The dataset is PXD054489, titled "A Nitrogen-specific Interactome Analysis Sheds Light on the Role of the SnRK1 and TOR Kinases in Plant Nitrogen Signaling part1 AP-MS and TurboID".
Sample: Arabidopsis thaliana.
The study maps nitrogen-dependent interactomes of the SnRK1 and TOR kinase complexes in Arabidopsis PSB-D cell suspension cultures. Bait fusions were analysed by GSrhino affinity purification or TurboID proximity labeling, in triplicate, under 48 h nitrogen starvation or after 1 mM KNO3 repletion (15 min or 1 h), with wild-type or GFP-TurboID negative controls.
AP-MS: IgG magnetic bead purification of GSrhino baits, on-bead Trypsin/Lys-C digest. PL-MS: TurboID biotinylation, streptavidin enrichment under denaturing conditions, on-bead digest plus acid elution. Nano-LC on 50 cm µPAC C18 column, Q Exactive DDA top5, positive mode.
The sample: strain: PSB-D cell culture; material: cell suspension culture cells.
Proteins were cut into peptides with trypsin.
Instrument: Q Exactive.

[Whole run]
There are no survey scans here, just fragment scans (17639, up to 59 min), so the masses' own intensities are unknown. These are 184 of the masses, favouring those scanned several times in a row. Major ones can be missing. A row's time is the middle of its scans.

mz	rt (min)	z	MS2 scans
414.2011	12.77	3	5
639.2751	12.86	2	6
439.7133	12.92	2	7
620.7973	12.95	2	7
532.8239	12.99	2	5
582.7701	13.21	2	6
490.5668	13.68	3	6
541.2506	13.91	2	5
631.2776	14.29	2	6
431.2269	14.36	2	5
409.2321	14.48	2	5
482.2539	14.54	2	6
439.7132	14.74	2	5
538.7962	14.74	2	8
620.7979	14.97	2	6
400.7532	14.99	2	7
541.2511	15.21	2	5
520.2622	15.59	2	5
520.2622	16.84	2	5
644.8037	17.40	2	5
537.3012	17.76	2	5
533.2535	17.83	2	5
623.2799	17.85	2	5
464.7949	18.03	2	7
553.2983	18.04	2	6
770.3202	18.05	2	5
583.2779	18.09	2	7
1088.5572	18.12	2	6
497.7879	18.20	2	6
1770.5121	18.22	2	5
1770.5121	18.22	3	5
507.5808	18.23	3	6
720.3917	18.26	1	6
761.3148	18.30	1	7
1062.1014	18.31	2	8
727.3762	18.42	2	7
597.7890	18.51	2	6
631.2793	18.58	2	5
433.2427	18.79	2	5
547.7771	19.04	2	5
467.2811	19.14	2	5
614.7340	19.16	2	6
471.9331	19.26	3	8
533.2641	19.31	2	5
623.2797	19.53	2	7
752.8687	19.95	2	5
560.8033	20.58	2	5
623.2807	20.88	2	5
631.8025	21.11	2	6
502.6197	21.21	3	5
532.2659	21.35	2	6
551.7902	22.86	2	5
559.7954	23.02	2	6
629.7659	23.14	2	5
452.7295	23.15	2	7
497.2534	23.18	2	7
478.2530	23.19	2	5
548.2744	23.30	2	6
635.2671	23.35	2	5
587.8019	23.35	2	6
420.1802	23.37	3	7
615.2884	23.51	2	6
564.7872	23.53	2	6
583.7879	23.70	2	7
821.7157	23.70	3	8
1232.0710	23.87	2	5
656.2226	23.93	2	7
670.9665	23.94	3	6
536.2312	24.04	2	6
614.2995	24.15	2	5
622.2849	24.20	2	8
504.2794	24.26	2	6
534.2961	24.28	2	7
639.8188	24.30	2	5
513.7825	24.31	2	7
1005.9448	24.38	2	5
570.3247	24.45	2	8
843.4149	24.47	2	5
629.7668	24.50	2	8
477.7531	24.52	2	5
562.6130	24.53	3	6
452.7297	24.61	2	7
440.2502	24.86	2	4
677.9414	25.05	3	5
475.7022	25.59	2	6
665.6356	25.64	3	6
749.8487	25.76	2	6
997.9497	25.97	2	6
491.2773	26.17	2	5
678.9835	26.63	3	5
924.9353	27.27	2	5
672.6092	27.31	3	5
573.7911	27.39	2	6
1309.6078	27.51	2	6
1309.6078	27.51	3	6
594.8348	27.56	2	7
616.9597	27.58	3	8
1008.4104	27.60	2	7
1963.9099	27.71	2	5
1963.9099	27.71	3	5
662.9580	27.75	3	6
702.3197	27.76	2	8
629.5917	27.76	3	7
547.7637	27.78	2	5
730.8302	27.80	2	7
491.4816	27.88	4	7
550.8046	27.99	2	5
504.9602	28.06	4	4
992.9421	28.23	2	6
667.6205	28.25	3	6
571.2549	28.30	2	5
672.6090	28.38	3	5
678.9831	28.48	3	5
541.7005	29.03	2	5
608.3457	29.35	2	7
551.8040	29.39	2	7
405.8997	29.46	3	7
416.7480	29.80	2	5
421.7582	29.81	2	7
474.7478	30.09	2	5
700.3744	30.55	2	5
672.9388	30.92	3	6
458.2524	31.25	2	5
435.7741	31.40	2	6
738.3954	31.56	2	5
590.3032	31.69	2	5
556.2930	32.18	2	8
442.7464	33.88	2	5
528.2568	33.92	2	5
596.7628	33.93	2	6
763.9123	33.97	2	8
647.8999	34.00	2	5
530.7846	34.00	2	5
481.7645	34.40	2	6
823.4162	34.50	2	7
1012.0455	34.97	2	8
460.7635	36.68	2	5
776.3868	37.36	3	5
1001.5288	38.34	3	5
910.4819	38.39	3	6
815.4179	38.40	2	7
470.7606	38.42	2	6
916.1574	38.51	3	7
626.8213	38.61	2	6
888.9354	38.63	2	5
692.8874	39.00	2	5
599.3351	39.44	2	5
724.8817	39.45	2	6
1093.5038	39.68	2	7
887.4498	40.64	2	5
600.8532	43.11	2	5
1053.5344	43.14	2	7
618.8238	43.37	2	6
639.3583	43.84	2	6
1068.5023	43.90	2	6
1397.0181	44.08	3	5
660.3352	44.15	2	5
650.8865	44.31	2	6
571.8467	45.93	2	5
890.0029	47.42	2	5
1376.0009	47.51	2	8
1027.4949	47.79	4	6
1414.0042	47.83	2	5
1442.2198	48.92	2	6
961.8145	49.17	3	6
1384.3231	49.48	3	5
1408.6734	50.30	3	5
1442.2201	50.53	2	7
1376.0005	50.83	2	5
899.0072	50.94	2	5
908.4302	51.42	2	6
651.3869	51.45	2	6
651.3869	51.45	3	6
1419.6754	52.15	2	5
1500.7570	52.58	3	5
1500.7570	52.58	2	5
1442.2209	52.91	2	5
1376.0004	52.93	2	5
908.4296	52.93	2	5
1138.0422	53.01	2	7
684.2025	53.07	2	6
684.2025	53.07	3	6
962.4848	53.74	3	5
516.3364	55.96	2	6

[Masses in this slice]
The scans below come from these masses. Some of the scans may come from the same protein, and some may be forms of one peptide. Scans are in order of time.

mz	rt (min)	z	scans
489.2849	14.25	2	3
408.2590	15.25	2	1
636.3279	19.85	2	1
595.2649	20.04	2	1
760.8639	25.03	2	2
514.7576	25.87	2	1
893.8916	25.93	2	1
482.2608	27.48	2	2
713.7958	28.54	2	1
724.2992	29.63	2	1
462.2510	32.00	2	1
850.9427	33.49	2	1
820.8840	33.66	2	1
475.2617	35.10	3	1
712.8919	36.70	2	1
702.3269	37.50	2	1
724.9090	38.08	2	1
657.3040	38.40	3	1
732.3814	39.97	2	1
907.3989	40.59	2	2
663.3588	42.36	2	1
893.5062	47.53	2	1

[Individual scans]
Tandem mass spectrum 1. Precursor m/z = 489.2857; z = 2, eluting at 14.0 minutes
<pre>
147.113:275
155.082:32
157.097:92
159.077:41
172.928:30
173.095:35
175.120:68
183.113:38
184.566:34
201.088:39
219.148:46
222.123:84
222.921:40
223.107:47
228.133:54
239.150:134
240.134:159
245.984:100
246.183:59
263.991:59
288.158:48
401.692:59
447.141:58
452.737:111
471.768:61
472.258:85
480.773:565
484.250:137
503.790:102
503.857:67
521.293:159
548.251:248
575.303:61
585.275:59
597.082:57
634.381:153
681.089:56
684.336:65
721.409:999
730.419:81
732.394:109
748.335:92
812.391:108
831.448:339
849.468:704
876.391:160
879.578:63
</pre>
Labelled peaks: {"147.113": "y1", "246.183": "y2", "521.293": "y5", "634.381": "y6", "721.409": "y7", "849.468": "y8", "732.394": "b7", "831.448": "b8", "239.150": "b2-H2O", "240.134": "b2-NH3", "480.773": "precursor-NH3^2", "288.158": "SLS internal"}
Suggested sequence: KQSLSTSVK
Reliability: 99%
Not ruled out: none
Likely also present: VGAAEPM[+15.9949]ER, 2+, precursor 488.23. Ions: b2 157.097, y1 175.120, b3 228.133, y4 548.251, y6 748.335, y8 876.391

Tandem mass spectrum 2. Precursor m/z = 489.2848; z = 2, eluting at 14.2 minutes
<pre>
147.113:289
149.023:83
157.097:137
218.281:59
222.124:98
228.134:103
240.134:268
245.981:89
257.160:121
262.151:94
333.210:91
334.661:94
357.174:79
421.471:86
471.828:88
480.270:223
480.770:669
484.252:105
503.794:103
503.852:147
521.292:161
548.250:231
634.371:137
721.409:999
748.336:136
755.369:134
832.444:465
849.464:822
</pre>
Same precursor as scan 1 and at about the same time. Recurring here: scan 1's y1, y5, y6, y7 and y8.
Labelled peaks: {"147.113": "y1", "333.210": "y3", "521.292": "y5", "634.371": "y6", "721.409": "y7", "849.464": "y8", "257.160": "b2", "832.444": "y8-NH3", "240.134": "b2-NH3", "480.270": "precursor-H2O^2", "480.770": "precursor-NH3^2"}
Suggested sequence: KQSLSTSVK
Reliability: 99%
Not ruled out: none

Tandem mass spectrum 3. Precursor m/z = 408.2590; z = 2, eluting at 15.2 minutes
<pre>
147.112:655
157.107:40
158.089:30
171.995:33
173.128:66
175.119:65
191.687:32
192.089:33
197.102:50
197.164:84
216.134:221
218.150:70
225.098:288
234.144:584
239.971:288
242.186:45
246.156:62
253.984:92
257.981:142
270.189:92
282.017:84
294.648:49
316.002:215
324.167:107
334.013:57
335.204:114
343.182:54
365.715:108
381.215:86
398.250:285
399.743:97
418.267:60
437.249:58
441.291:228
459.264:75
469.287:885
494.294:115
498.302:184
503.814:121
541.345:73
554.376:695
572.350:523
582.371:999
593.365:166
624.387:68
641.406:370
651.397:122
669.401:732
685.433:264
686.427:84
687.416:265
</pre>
Labelled peaks: {"147.112": "y1", "234.144": "y2", "418.267": "y4", "270.189": "b2", "398.250": "b3", "469.287": "b4", "582.371": "b5", "669.401": "b6", "335.204": "b6^2", "216.134": "y2-H2O", "651.397": "b6-H2O", "441.291": "a4", "554.376": "a5", "641.406": "a6", "399.743": "precursor-NH3^2"}
Suggested sequence: RLQALSK
Reliability: 98%
Not ruled out: none
Likely also present: SHVIYAK, 2+, precursor 409.23. Ions: y2 218.150, b2 225.098, b3 324.167, y3 381.215, b4 437.249, y4 494.294, y5 593.365

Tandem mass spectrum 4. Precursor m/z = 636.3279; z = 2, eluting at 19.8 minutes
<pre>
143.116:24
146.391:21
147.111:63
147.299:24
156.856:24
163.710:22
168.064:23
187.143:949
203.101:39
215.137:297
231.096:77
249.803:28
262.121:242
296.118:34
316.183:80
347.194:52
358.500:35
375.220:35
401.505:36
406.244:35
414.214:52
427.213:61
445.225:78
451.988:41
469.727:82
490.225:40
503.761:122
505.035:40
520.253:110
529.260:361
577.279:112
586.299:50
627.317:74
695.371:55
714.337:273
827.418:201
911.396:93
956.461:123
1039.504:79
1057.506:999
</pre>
Labelled peaks: {"147.111": "y1", "347.194": "y3", "577.279": "y5", "714.337": "y6", "827.418": "y7", "414.214": "y7^2", "956.461": "y8", "1057.506": "y9", "529.260": "y9^2", "215.137": "b2", "316.183": "b3", "445.225": "b4", "695.371": "b6", "469.727": "y8-H2O^2", "1039.504": "y9-H2O", "520.253": "y9-H2O^2", "427.213": "b4-H2O", "187.143": "a2", "627.317": "precursor-H2O^2", "203.101": "TE-CO internal", "231.096": "TE internal"}
Suggested sequence: TITEIHTEAEK
Reliability: 99%
Not ruled out: none

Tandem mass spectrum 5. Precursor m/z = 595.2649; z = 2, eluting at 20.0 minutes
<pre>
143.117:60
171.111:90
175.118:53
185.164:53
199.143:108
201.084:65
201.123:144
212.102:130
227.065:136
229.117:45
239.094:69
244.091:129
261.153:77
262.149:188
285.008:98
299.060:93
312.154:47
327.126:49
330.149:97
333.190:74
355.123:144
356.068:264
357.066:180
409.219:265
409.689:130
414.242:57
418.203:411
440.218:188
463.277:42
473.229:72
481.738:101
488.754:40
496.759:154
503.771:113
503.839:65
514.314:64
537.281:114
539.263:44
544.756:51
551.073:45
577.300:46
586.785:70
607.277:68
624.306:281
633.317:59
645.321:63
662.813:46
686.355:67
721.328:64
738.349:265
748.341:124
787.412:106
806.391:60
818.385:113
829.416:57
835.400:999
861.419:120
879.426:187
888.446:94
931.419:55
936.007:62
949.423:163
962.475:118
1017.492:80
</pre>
Labelled peaks: {"175.118": "y1", "262.149": "y2", "409.219": "y3", "624.306": "y5", "738.349": "y6", "835.400": "y7", "418.203": "y7^2", "227.065": "b2", "355.123": "b3", "607.277": "y5-NH3", "721.328": "y6-NH3", "409.689": "y7-NH3^2", "473.229": "y8-H2O^2", "327.126": "a3", "212.102": "PN internal", "244.091": "DQ internal"}
Suggested sequence: [-17.0265]-QDQPNSQFSR
Reliability: 99%
Not ruled out: none

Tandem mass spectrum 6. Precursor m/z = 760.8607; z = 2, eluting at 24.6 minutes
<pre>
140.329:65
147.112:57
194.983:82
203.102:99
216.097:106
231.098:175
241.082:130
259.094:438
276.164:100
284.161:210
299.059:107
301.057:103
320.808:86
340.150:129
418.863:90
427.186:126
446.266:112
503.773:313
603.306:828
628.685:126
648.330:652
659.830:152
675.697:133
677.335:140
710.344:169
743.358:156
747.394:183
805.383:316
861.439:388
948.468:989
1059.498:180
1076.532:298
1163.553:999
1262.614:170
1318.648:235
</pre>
Labelled peaks: {"276.164": "y2", "446.266": "y4", "648.330": "y6", "747.394": "y7", "861.439": "y8", "948.468": "y9", "1076.532": "y10", "1163.553": "y11", "1262.614": "y12", "259.094": "b2", "1059.498": "y10-NH3", "241.082": "b2-H2O", "340.150": "b3-H2O", "427.186": "b4-H2O", "231.098": "a2", "216.097": "SQ internal"}
Suggested sequence: EEVSQSNVSDGLTR
Reliability: 99%
Not ruled out: none

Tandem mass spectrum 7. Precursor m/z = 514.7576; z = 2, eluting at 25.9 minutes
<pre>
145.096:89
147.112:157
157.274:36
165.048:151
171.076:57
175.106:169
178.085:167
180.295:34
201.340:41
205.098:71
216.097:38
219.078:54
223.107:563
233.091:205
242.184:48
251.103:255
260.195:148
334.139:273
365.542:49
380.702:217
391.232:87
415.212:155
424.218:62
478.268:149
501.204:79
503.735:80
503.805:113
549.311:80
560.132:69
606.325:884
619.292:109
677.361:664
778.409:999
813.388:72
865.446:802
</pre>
Labelled peaks: {"147.112": "y1", "260.195": "y2", "391.232": "y3", "478.268": "y4", "549.311": "y5", "606.325": "y6", "677.361": "y7", "778.409": "y8", "865.446": "y9", "251.103": "b2", "242.184": "y2-H2O", "380.702": "y8-H2O^2", "424.218": "y9-H2O^2", "233.091": "b2-H2O", "334.139": "b3-H2O", "223.107": "a2", "216.097": "GAS internal", "219.078": "SM internal"}
Suggested sequence: YSTAGASMLK
Reliability: 99%
Not ruled out: none

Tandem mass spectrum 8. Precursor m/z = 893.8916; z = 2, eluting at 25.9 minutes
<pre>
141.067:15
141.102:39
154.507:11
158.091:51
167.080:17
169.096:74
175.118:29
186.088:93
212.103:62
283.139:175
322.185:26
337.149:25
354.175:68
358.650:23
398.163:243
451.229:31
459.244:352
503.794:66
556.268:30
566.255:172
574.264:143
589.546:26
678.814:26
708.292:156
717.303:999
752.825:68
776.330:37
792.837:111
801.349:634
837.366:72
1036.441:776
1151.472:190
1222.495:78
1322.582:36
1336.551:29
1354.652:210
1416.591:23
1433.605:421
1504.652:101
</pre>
Labelled peaks: {"175.118": "y1", "1433.605": "y11", "717.303": "y11^2", "1504.652": "y12", "752.825": "y12^2", "212.103": "b2", "283.139": "b3", "354.175": "b4", "158.091": "y1-NH3", "1416.591": "y11-NH3", "708.292": "y11-H2O^2", "337.149": "b4-NH3"}
Suggested sequence: NPAAFHQSHTEM[+15.9949]MNR
Reliability: 30%
Not ruled out: NPAAFHQSHTEMM[+15.9949]NR (prob. 25%); anything else (prob. 45%)
Too few site-determining ions to place the modification firmly.

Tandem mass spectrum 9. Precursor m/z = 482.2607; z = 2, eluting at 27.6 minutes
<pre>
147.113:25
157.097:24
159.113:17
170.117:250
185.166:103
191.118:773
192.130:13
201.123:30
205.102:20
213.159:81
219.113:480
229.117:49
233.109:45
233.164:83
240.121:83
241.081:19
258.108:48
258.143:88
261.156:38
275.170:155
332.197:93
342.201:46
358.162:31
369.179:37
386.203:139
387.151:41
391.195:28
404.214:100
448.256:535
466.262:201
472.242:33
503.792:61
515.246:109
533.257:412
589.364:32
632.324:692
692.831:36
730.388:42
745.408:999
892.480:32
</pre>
Labelled peaks: {"147.113": "y1", "275.170": "y2", "404.214": "y3", "533.257": "y4", "632.324": "y5", "745.408": "y6", "892.480": "y7", "219.113": "b2", "332.197": "b3", "258.143": "y2-NH3", "386.203": "y3-H2O", "515.246": "y4-H2O", "191.118": "a2", "185.166": "LV-CO internal", "201.123": "VE-CO internal", "213.159": "LV internal", "229.117": "VE internal", "258.108": "EQ internal", "342.201": "LVE internal", "358.162": "VEE internal", "387.151": "EEQ internal"}
Suggested sequence: AFLVEEQK
Reliability: 99%
Not ruled out: none

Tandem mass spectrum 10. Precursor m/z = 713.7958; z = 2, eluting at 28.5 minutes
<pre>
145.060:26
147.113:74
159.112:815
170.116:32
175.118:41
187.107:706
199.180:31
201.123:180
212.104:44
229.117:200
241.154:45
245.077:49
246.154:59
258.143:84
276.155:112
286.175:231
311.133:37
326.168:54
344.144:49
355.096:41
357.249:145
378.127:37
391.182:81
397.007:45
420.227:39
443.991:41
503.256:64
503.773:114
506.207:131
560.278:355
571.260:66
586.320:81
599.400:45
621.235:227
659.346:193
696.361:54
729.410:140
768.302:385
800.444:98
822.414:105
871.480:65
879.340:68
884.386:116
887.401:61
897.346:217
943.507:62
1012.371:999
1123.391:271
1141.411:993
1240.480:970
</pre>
Labelled peaks: {"147.113": "y1", "276.155": "y2", "391.182": "y3", "506.207": "y4", "621.235": "y5", "768.302": "y6", "897.346": "y7", "1012.371": "y8", "1141.411": "y9", "1240.480": "y10", "187.107": "b2", "286.175": "b3", "258.143": "y2-H2O", "879.340": "y7-H2O", "159.112": "a2", "201.123": "VE-CO internal", "229.117": "VE internal", "245.077": "ED internal", "344.144": "VED internal", "378.127": "FDD internal"}
Suggested sequence: SVVEDEFDDDEK
Reliability: 99%
Not ruled out: none

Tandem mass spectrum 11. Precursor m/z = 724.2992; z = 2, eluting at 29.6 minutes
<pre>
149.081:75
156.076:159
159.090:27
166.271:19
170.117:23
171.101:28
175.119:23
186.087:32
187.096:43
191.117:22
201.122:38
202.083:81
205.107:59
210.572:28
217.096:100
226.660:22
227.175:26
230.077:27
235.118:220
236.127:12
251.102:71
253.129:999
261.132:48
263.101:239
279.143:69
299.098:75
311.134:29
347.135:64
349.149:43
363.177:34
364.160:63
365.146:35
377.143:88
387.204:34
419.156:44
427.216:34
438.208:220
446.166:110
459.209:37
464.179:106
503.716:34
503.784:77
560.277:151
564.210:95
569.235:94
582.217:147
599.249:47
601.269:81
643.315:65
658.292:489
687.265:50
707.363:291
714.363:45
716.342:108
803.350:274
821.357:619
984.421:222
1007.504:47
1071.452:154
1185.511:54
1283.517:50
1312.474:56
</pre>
Labelled peaks: {"156.076": "y1", "253.129": "y2", "438.208": "y4", "601.269": "y5", "658.292": "y6", "821.357": "y7", "984.421": "y8", "1071.452": "y9", "263.101": "b2", "377.143": "b3", "464.179": "b4", "235.118": "y2-H2O", "363.177": "y3-H2O", "364.160": "y3-NH3", "446.166": "b4-H2O", "349.149": "a3", "186.087": "GQ internal", "202.083": "NS internal", "230.077": "DN internal", "251.102": "SY internal", "347.135": "NSY-H2O internal", "365.146": "NSY internal"}
Suggested sequence: FDNSYYGYGQPH
Reliability: 99%
Not ruled out: none

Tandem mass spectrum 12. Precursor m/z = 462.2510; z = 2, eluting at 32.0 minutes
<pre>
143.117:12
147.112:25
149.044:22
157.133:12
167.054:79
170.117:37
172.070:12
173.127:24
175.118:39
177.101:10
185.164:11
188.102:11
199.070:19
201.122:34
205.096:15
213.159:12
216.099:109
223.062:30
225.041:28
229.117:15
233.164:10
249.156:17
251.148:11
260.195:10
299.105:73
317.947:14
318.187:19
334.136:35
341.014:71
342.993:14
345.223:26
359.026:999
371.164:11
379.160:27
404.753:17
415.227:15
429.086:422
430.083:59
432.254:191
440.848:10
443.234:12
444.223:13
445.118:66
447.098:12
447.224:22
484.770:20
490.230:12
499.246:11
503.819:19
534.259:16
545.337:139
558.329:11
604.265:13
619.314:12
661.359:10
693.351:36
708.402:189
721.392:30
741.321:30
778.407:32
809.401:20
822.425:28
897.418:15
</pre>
Labelled peaks: {"175.118": "y1", "345.223": "y3", "432.254": "y4", "545.337": "y5", "708.402": "y6", "216.099": "b2", "379.160": "b3", "415.227": "y4-NH3", "199.070": "b2-NH3", "188.102": "a2"}
Suggested sequence: TNYLSGLR
Reliability: 98%
Not ruled out: none

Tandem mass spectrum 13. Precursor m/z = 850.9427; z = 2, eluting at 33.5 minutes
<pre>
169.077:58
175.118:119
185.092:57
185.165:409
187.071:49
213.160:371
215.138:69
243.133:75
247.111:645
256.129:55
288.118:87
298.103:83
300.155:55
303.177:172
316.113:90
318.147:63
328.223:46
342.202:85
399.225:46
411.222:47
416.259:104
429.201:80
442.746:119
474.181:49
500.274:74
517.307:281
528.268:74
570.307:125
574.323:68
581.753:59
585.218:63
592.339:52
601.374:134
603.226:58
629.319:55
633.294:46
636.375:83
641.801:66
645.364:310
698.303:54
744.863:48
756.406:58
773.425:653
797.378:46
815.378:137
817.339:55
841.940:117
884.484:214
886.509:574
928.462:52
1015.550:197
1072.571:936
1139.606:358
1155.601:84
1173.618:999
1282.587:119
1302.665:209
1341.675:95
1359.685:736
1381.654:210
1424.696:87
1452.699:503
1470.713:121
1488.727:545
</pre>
Labelled peaks: {"175.118": "y1", "303.177": "y2", "416.259": "y3", "517.307": "y4", "645.364": "y5", "773.425": "y6", "886.509": "y7", "1015.550": "y8", "1072.571": "y9", "1173.618": "y10", "1302.665": "y11", "1359.685": "y12", "1488.727": "y13", "744.863": "y13^2", "213.160": "b2", "342.202": "b3", "399.225": "b4", "528.268": "b5", "629.319": "b6", "815.378": "b8", "928.462": "b9", "756.406": "y6-NH3", "1155.601": "y10-H2O", "1341.675": "y12-H2O", "1470.713": "y13-H2O", "185.165": "a2", "500.274": "a5", "841.940": "precursor-H2O^2", "187.071": "EG internal", "215.138": "TI internal", "243.133": "LE internal", "288.118": "GET internal", "298.103": "EGE-H2O internal", "300.155": "LEG internal", "316.113": "EGE internal", "429.201": "LEGE internal"}
Suggested sequence: VLEGETGEIQQTIQR
Reliability: 99%
Not ruled out: none

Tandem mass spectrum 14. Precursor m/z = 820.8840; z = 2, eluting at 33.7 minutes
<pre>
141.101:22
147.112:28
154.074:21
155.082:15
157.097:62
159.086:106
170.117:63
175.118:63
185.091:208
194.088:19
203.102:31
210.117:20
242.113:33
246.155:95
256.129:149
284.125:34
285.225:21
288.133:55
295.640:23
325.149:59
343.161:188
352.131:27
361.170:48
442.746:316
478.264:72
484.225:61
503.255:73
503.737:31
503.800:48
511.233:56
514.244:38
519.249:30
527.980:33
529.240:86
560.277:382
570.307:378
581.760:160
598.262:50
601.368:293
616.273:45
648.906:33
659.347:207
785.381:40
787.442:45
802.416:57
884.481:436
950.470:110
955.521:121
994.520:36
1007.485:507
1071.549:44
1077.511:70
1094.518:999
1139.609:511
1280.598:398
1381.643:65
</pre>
Labelled peaks: no assignments
Suggested sequence: unassigned

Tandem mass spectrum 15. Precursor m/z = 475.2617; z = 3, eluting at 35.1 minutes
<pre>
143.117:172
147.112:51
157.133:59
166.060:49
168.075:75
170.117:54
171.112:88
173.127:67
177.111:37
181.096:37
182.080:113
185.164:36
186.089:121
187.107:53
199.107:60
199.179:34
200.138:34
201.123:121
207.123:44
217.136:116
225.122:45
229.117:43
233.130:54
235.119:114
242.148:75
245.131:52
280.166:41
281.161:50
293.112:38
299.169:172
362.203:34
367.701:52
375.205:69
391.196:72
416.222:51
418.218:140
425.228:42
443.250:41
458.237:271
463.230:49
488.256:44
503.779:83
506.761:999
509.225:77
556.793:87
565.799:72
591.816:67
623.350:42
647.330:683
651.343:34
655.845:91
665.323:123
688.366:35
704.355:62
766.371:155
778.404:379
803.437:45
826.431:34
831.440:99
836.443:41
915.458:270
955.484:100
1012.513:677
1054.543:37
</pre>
Labelled peaks: {"182.080": "y1", "509.225": "y4", "665.323": "y5", "778.404": "y6", "915.458": "y7", "458.237": "y7^2", "1012.513": "y8", "506.761": "y8^2", "591.816": "y10^2", "655.845": "y11^2", "242.148": "b2", "299.169": "b3", "293.112": "y2-H2O", "647.330": "y11-NH3^2", "225.122": "b2-NH3", "281.161": "b3-H2O", "143.117": "GI-CO internal", "171.112": "GI internal", "181.096": "PT-H2O internal", "199.107": "PT internal", "207.123": "PH-CO internal", "235.119": "PH internal"}
Suggested sequence: IQGIPHLRPTEY
Reliability: 99%
Not ruled out: none

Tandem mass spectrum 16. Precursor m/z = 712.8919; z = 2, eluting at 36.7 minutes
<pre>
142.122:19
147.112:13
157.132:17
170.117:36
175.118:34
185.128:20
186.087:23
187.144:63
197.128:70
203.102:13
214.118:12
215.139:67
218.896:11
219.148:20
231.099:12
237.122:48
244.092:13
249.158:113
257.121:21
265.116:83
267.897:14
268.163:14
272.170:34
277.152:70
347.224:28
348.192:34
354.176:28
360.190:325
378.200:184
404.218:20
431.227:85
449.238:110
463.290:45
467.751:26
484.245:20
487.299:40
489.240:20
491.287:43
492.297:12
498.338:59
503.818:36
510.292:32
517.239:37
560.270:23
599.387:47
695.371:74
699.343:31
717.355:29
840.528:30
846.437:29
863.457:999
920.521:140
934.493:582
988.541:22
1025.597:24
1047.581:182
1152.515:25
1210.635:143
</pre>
Labelled peaks: {"147.112": "y1", "347.224": "y3", "510.292": "y4", "695.371": "y6", "348.192": "y6^2", "863.457": "y8", "934.493": "y9", "467.751": "y9^2", "1047.581": "y10", "1210.635": "y11", "215.139": "b2", "378.200": "b3", "491.287": "b4", "846.437": "y8-NH3", "197.128": "b2-H2O", "360.190": "b3-H2O", "187.144": "a2", "463.290": "a4", "157.132": "IA-CO internal", "185.128": "IA internal", "186.087": "GQ internal", "237.122": "TY-CO internal", "249.158": "YI-CO internal", "257.121": "AGQ internal", "265.116": "TY internal", "277.152": "YI internal", "354.176": "PAGQ internal", "449.238": "TYIA internal", "517.239": "PAGQY internal"}
Suggested sequence: ITYIAPAGQYSLK
Reliability: 99%
Not ruled out: none

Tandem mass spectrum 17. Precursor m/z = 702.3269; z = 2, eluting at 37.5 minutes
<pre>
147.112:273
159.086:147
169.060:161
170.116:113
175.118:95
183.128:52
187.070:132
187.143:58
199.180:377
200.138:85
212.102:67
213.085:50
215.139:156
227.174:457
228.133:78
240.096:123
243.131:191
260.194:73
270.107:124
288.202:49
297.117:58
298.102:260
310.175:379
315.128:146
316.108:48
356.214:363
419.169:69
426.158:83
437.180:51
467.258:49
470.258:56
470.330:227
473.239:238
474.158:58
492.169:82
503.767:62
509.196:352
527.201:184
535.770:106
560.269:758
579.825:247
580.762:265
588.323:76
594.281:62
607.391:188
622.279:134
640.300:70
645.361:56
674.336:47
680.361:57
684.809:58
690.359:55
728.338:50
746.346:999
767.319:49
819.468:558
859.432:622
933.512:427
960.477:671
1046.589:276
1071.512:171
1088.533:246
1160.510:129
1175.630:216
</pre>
Labelled peaks: {"147.112": "y1", "310.175": "y2", "473.239": "y3", "560.269": "y4", "746.346": "y5", "859.432": "y6", "960.477": "y7", "1088.533": "y8", "187.070": "b2", "316.108": "b3", "728.338": "y5-H2O", "1071.512": "y8-NH3", "535.770": "y8-H2O^2", "169.060": "b2-H2O", "298.102": "b3-H2O", "426.158": "b4-H2O", "187.143": "TL-CO internal", "215.139": "TL internal", "297.117": "GEQ-H2O internal", "315.128": "GEQ internal", "419.169": "WSY-H2O internal", "437.180": "WSY internal"}
Suggested sequence: EGEQTLWSYYK
Reliability: 99%
Not ruled out: none
Likely also present: ILEINPDHPIIK, 2+, precursor 701.41. Ions: b2 227.174, y2 260.194, b3 356.214, y4 470.330, y5 607.391, y7 819.468, y8 933.512, y9 1046.589, y10 1175.630

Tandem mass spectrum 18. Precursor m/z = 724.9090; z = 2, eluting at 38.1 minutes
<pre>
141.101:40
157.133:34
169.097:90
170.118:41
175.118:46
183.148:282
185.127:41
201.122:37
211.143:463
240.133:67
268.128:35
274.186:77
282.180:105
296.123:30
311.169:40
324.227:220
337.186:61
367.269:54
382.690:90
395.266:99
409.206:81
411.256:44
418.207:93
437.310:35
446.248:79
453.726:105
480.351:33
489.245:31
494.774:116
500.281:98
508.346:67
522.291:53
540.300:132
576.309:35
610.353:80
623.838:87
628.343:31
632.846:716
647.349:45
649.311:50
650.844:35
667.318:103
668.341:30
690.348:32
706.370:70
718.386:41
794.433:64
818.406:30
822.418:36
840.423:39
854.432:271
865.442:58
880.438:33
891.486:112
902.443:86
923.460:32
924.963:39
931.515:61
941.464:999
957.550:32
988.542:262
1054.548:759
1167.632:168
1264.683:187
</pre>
Labelled peaks: {"175.118": "y1", "274.186": "y2", "500.281": "y4", "628.343": "y5", "854.432": "y7", "941.464": "y8", "1054.548": "y9", "1167.632": "y10", "1264.683": "y11", "632.846": "y11^2", "185.127": "b2", "282.180": "b3", "395.266": "b4", "508.346": "b5", "923.460": "y8-H2O", "623.838": "y11-H2O^2", "931.515": "b9-H2O", "157.133": "a2", "367.269": "a4", "480.351": "a5", "141.101": "AP-CO internal", "169.097": "AP internal", "183.148": "PL-CO internal", "201.122": "LS internal", "211.143": "PL internal", "324.227": "PLL internal", "411.256": "PLLS internal", "540.300": "PLLSE internal"}
Suggested sequence: LAPLLSEPQPEVR
Reliability: 99%
Not ruled out: none

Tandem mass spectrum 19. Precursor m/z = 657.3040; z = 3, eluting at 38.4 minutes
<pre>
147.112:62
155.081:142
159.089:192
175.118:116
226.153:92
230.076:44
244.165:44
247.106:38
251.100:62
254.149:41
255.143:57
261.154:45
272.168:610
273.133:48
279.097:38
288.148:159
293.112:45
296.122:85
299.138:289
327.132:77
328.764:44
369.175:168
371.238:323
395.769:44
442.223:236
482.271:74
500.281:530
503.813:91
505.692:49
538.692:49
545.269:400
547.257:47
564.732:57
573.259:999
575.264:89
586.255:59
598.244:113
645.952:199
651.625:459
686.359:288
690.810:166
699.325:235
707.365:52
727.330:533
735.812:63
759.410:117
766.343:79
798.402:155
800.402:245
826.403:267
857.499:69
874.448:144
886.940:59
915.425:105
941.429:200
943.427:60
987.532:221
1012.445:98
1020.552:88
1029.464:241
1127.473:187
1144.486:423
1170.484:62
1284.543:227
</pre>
Labelled peaks: {"175.118": "y1", "272.168": "y2", "371.238": "y3", "500.281": "y4", "686.359": "y5", "800.402": "y6", "915.425": "y7", "1029.464": "y8", "1144.486": "y9", "699.325": "y12^2", "288.148": "b2", "442.223": "b4", "573.259": "b5", "727.330": "b7", "826.403": "b8", "941.429": "b9", "1170.484": "b11", "1284.543": "b12", "735.812": "b13^2", "255.143": "y2-NH3", "482.271": "y4-H2O", "1012.445": "y8-NH3", "1127.473": "y9-NH3", "690.810": "y12-NH3^2", "545.269": "a5", "798.402": "a8", "651.625": "precursor-NH3^3", "155.081": "PG internal", "230.076": "DN internal", "254.149": "PGV internal", "369.175": "PGVD internal", "598.244": "PGVDND internal", "159.089": "imm W"}
Suggested sequence: RMPGMPGVDNDNWEVPR
Reliability: 99%
Not ruled out: none

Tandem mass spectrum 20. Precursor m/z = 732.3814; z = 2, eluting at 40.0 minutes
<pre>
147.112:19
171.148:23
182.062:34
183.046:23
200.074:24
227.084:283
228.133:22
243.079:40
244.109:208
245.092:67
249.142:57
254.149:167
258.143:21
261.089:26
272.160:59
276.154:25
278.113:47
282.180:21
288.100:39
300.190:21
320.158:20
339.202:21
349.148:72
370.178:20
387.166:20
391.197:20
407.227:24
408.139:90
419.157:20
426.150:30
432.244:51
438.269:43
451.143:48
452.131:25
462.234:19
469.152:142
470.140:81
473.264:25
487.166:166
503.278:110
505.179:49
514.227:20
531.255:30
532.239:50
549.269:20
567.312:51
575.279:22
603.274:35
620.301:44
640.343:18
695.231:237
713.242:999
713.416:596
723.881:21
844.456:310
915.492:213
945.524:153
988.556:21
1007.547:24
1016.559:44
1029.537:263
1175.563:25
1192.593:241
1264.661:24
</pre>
Labelled peaks: {"147.112": "y1", "276.154": "y2", "432.244": "y4", "503.278": "y5", "713.416": "y7", "844.456": "y8", "915.492": "y9", "1029.537": "y10", "1192.593": "y11", "272.160": "b3", "549.269": "b5", "620.301": "b6", "258.143": "y2-H2O", "1175.563": "y11-NH3", "254.149": "b3-H2O", "531.255": "b5-H2O", "532.239": "b5-NH3", "603.274": "b6-NH3", "228.133": "AGV internal", "282.180": "PLA internal", "339.202": "PLAG internal", "349.148": "YNA internal", "391.197": "IYN internal", "438.269": "PLAGV internal", "462.234": "IYNA internal", "567.312": "PLAGVE internal"}
Suggested sequence: ASIYNAMPLAGVEK
Reliability: 99%
Not ruled out: none

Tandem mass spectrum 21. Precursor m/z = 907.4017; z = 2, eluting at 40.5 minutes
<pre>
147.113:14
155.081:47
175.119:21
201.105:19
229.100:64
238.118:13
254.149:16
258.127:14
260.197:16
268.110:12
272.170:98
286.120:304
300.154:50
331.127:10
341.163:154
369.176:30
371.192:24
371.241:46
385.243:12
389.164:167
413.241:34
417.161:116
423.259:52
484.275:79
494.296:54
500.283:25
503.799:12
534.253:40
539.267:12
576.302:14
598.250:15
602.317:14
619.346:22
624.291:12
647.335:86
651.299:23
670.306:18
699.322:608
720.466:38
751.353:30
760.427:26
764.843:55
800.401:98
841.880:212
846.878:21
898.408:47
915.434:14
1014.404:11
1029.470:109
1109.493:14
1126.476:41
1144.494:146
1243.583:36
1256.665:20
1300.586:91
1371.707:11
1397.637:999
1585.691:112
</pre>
Compared with scan 19, this peptide measures about 156.10 Da lighter. The peaks in common include scan 19's y2, y3, y4, y6, y7, y8, y9 and y12^2. Shifted by that mass: scan 19's b4 to 286.120 (b3 here), b5 to 417.161 (b4 here), b8 to 670.306 (b7 here), b11 to 1014.404 (b10 here).
Labelled peaks: {"175.119": "y1", "272.170": "y2", "371.241": "y3", "500.283": "y4", "800.401": "y6", "915.434": "y7", "1029.470": "y8", "1144.494": "y9", "1300.586": "y11", "1397.637": "y12", "699.322": "y12^2", "764.843": "y13^2", "1585.691": "y14", "841.880": "y15^2", "229.100": "b2", "286.120": "b3", "417.161": "b4", "670.306": "b7", "1014.404": "b10", "1126.476": "y9-H2O", "268.110": "b3-H2O", "201.105": "a2", "258.127": "a3", "389.164": "a4", "155.081": "PG internal", "254.149": "PGV internal", "369.176": "PGVD internal"}
Suggested sequence: MPGMPGVDNDNWEVPR
Reliability: 99%
Not ruled out: none

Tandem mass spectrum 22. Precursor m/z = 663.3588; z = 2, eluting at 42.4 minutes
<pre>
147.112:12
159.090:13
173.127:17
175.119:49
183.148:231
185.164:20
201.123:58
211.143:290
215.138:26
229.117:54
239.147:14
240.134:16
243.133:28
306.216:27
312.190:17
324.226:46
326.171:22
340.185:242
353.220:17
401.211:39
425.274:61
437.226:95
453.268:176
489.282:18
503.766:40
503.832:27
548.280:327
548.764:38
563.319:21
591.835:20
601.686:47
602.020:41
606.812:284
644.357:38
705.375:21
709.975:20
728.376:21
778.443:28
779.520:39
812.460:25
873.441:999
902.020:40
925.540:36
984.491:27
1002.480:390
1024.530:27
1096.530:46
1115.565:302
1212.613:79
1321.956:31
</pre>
Labelled peaks: {"175.119": "y1", "401.211": "y3", "548.280": "y4", "873.441": "y7", "437.226": "y7^2", "1002.480": "y8", "1115.565": "y9", "1212.613": "y10", "606.812": "y10^2", "211.143": "b2", "324.226": "b3", "453.268": "b4", "306.216": "b3-H2O", "183.148": "a2", "425.274": "a4", "201.123": "ID-CO internal", "215.138": "IE-CO internal", "229.117": "ID internal", "243.133": "IE internal", "326.171": "PID internal", "340.185": "PIE internal"}
Suggested sequence: LPIEPIDFPER
Reliability: 99%
Not ruled out: none

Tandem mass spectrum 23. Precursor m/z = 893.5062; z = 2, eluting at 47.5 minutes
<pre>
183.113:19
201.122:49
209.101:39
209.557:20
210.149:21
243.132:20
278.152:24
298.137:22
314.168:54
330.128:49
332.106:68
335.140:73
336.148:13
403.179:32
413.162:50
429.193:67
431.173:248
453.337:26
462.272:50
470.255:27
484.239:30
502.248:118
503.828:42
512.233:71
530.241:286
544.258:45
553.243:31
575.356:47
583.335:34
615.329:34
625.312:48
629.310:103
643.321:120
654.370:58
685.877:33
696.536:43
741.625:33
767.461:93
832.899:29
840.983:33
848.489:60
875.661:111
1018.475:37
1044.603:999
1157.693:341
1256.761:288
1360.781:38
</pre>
Labelled peaks: {"278.152": "y2", "462.272": "y4", "575.356": "y5", "848.489": "y8", "1044.603": "y10", "1157.693": "y11", "1256.761": "y12", "201.122": "b2", "431.173": "b4", "530.241": "b5", "629.310": "b6", "183.113": "b2-H2O", "298.137": "b3-H2O", "413.162": "b4-H2O", "512.233": "b5-H2O", "403.179": "a4", "502.248": "a5", "314.168": "DVV internal", "330.128": "DDV internal", "332.106": "TDD internal", "429.193": "DDVV internal", "470.255": "PVSSV internal"}
Suggested sequence: VTDDVVLPVSSVLAIMK
Reliability: 99%
Not ruled out: none

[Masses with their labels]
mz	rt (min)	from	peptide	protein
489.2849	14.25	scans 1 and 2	KQSLSTSVK	FLZ2
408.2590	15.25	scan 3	RLQALSK	EIF(ISO)4G1
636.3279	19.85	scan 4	TITEIHTEAEK	EIF(ISO)4G1
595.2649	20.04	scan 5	[-17.0265]-QDQPNSQFSR	EIF(ISO)4G1
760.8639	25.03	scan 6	EEVSQSNVSDGLTR	GC2
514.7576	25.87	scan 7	YSTAGASMLK	ASE1
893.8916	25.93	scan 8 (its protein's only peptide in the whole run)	NPAAFHQSHTEM[+15.9949]MNR (only a guess)	XGD1, if the peptide is right (rests on one peptide)
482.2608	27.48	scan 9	AFLVEEQK	RPL34B (or a close relative)
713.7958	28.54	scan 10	SVVEDEFDDDEK	RAPTOR1
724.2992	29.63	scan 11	FDNSYYGYGQPH	FLZ2
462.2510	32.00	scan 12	TNYLSGLR	RAPTOR1
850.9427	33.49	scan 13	VLEGETGEIQQTIQR	At5g18400
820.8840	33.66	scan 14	unassigned	-
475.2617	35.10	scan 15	IQGIPHLRPTEY	RPL34B
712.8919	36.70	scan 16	ITYIAPAGQYSLK	VHA-A
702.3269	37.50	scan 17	EGEQTLWSYYK	FIP1
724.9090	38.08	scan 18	LAPLLSEPQPEVR	RAPTOR1
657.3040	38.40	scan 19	RMPGMPGVDNDNWEVPR	EIF(ISO)4G1
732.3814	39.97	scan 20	ASIYNAMPLAGVEK	PSAT1 (or a close relative)
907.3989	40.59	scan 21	MPGMPGVDNDNWEVPR	EIF(ISO)4G1
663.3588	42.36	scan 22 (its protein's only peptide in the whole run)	LPIEPIDFPER	At4g22390 (rests on one peptide)
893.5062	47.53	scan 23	VTDDVVLPVSSVLAIMK	At5g18400

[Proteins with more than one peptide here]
- Scans 1, 2 and 11: 2 peptides of FCS-Like Zinc finger 2 (FLZ2, Q8VZM9). These scans cover residues 64-75 and 121-129 of its 159 residues.
- Scans 3, 4, 5, 19 and 21: 5 peptides of Eukaryotic translation initiation factor isoform 4G-1 (EIF(ISO)4G1, Q93ZT6). These scans cover residues 171-180, 413-419, 453-463 and 511-527 of its 780 residues.
- Scans 9 and 15: 2 peptides of Large ribosomal subunit protein eL34y (RPL34B, Q9FE65). These scans cover residues 51-62 and 94-101 of its 119 residues. 1 of the peptides could also come from a close relative.
- Scans 10, 12 and 18: 3 peptides of Regulatory-associated protein of TOR 1 (RAPTOR1, Q93YQ1). These scans cover residues 643-655, 675-686 and 920-927 of its 1344 residues.
- Scans 13 and 23: 2 peptides of Anamorsin homolog (At5g18400, Q8L7Z3). These scans cover residues 13-29 and 96-110 of its 272 residues.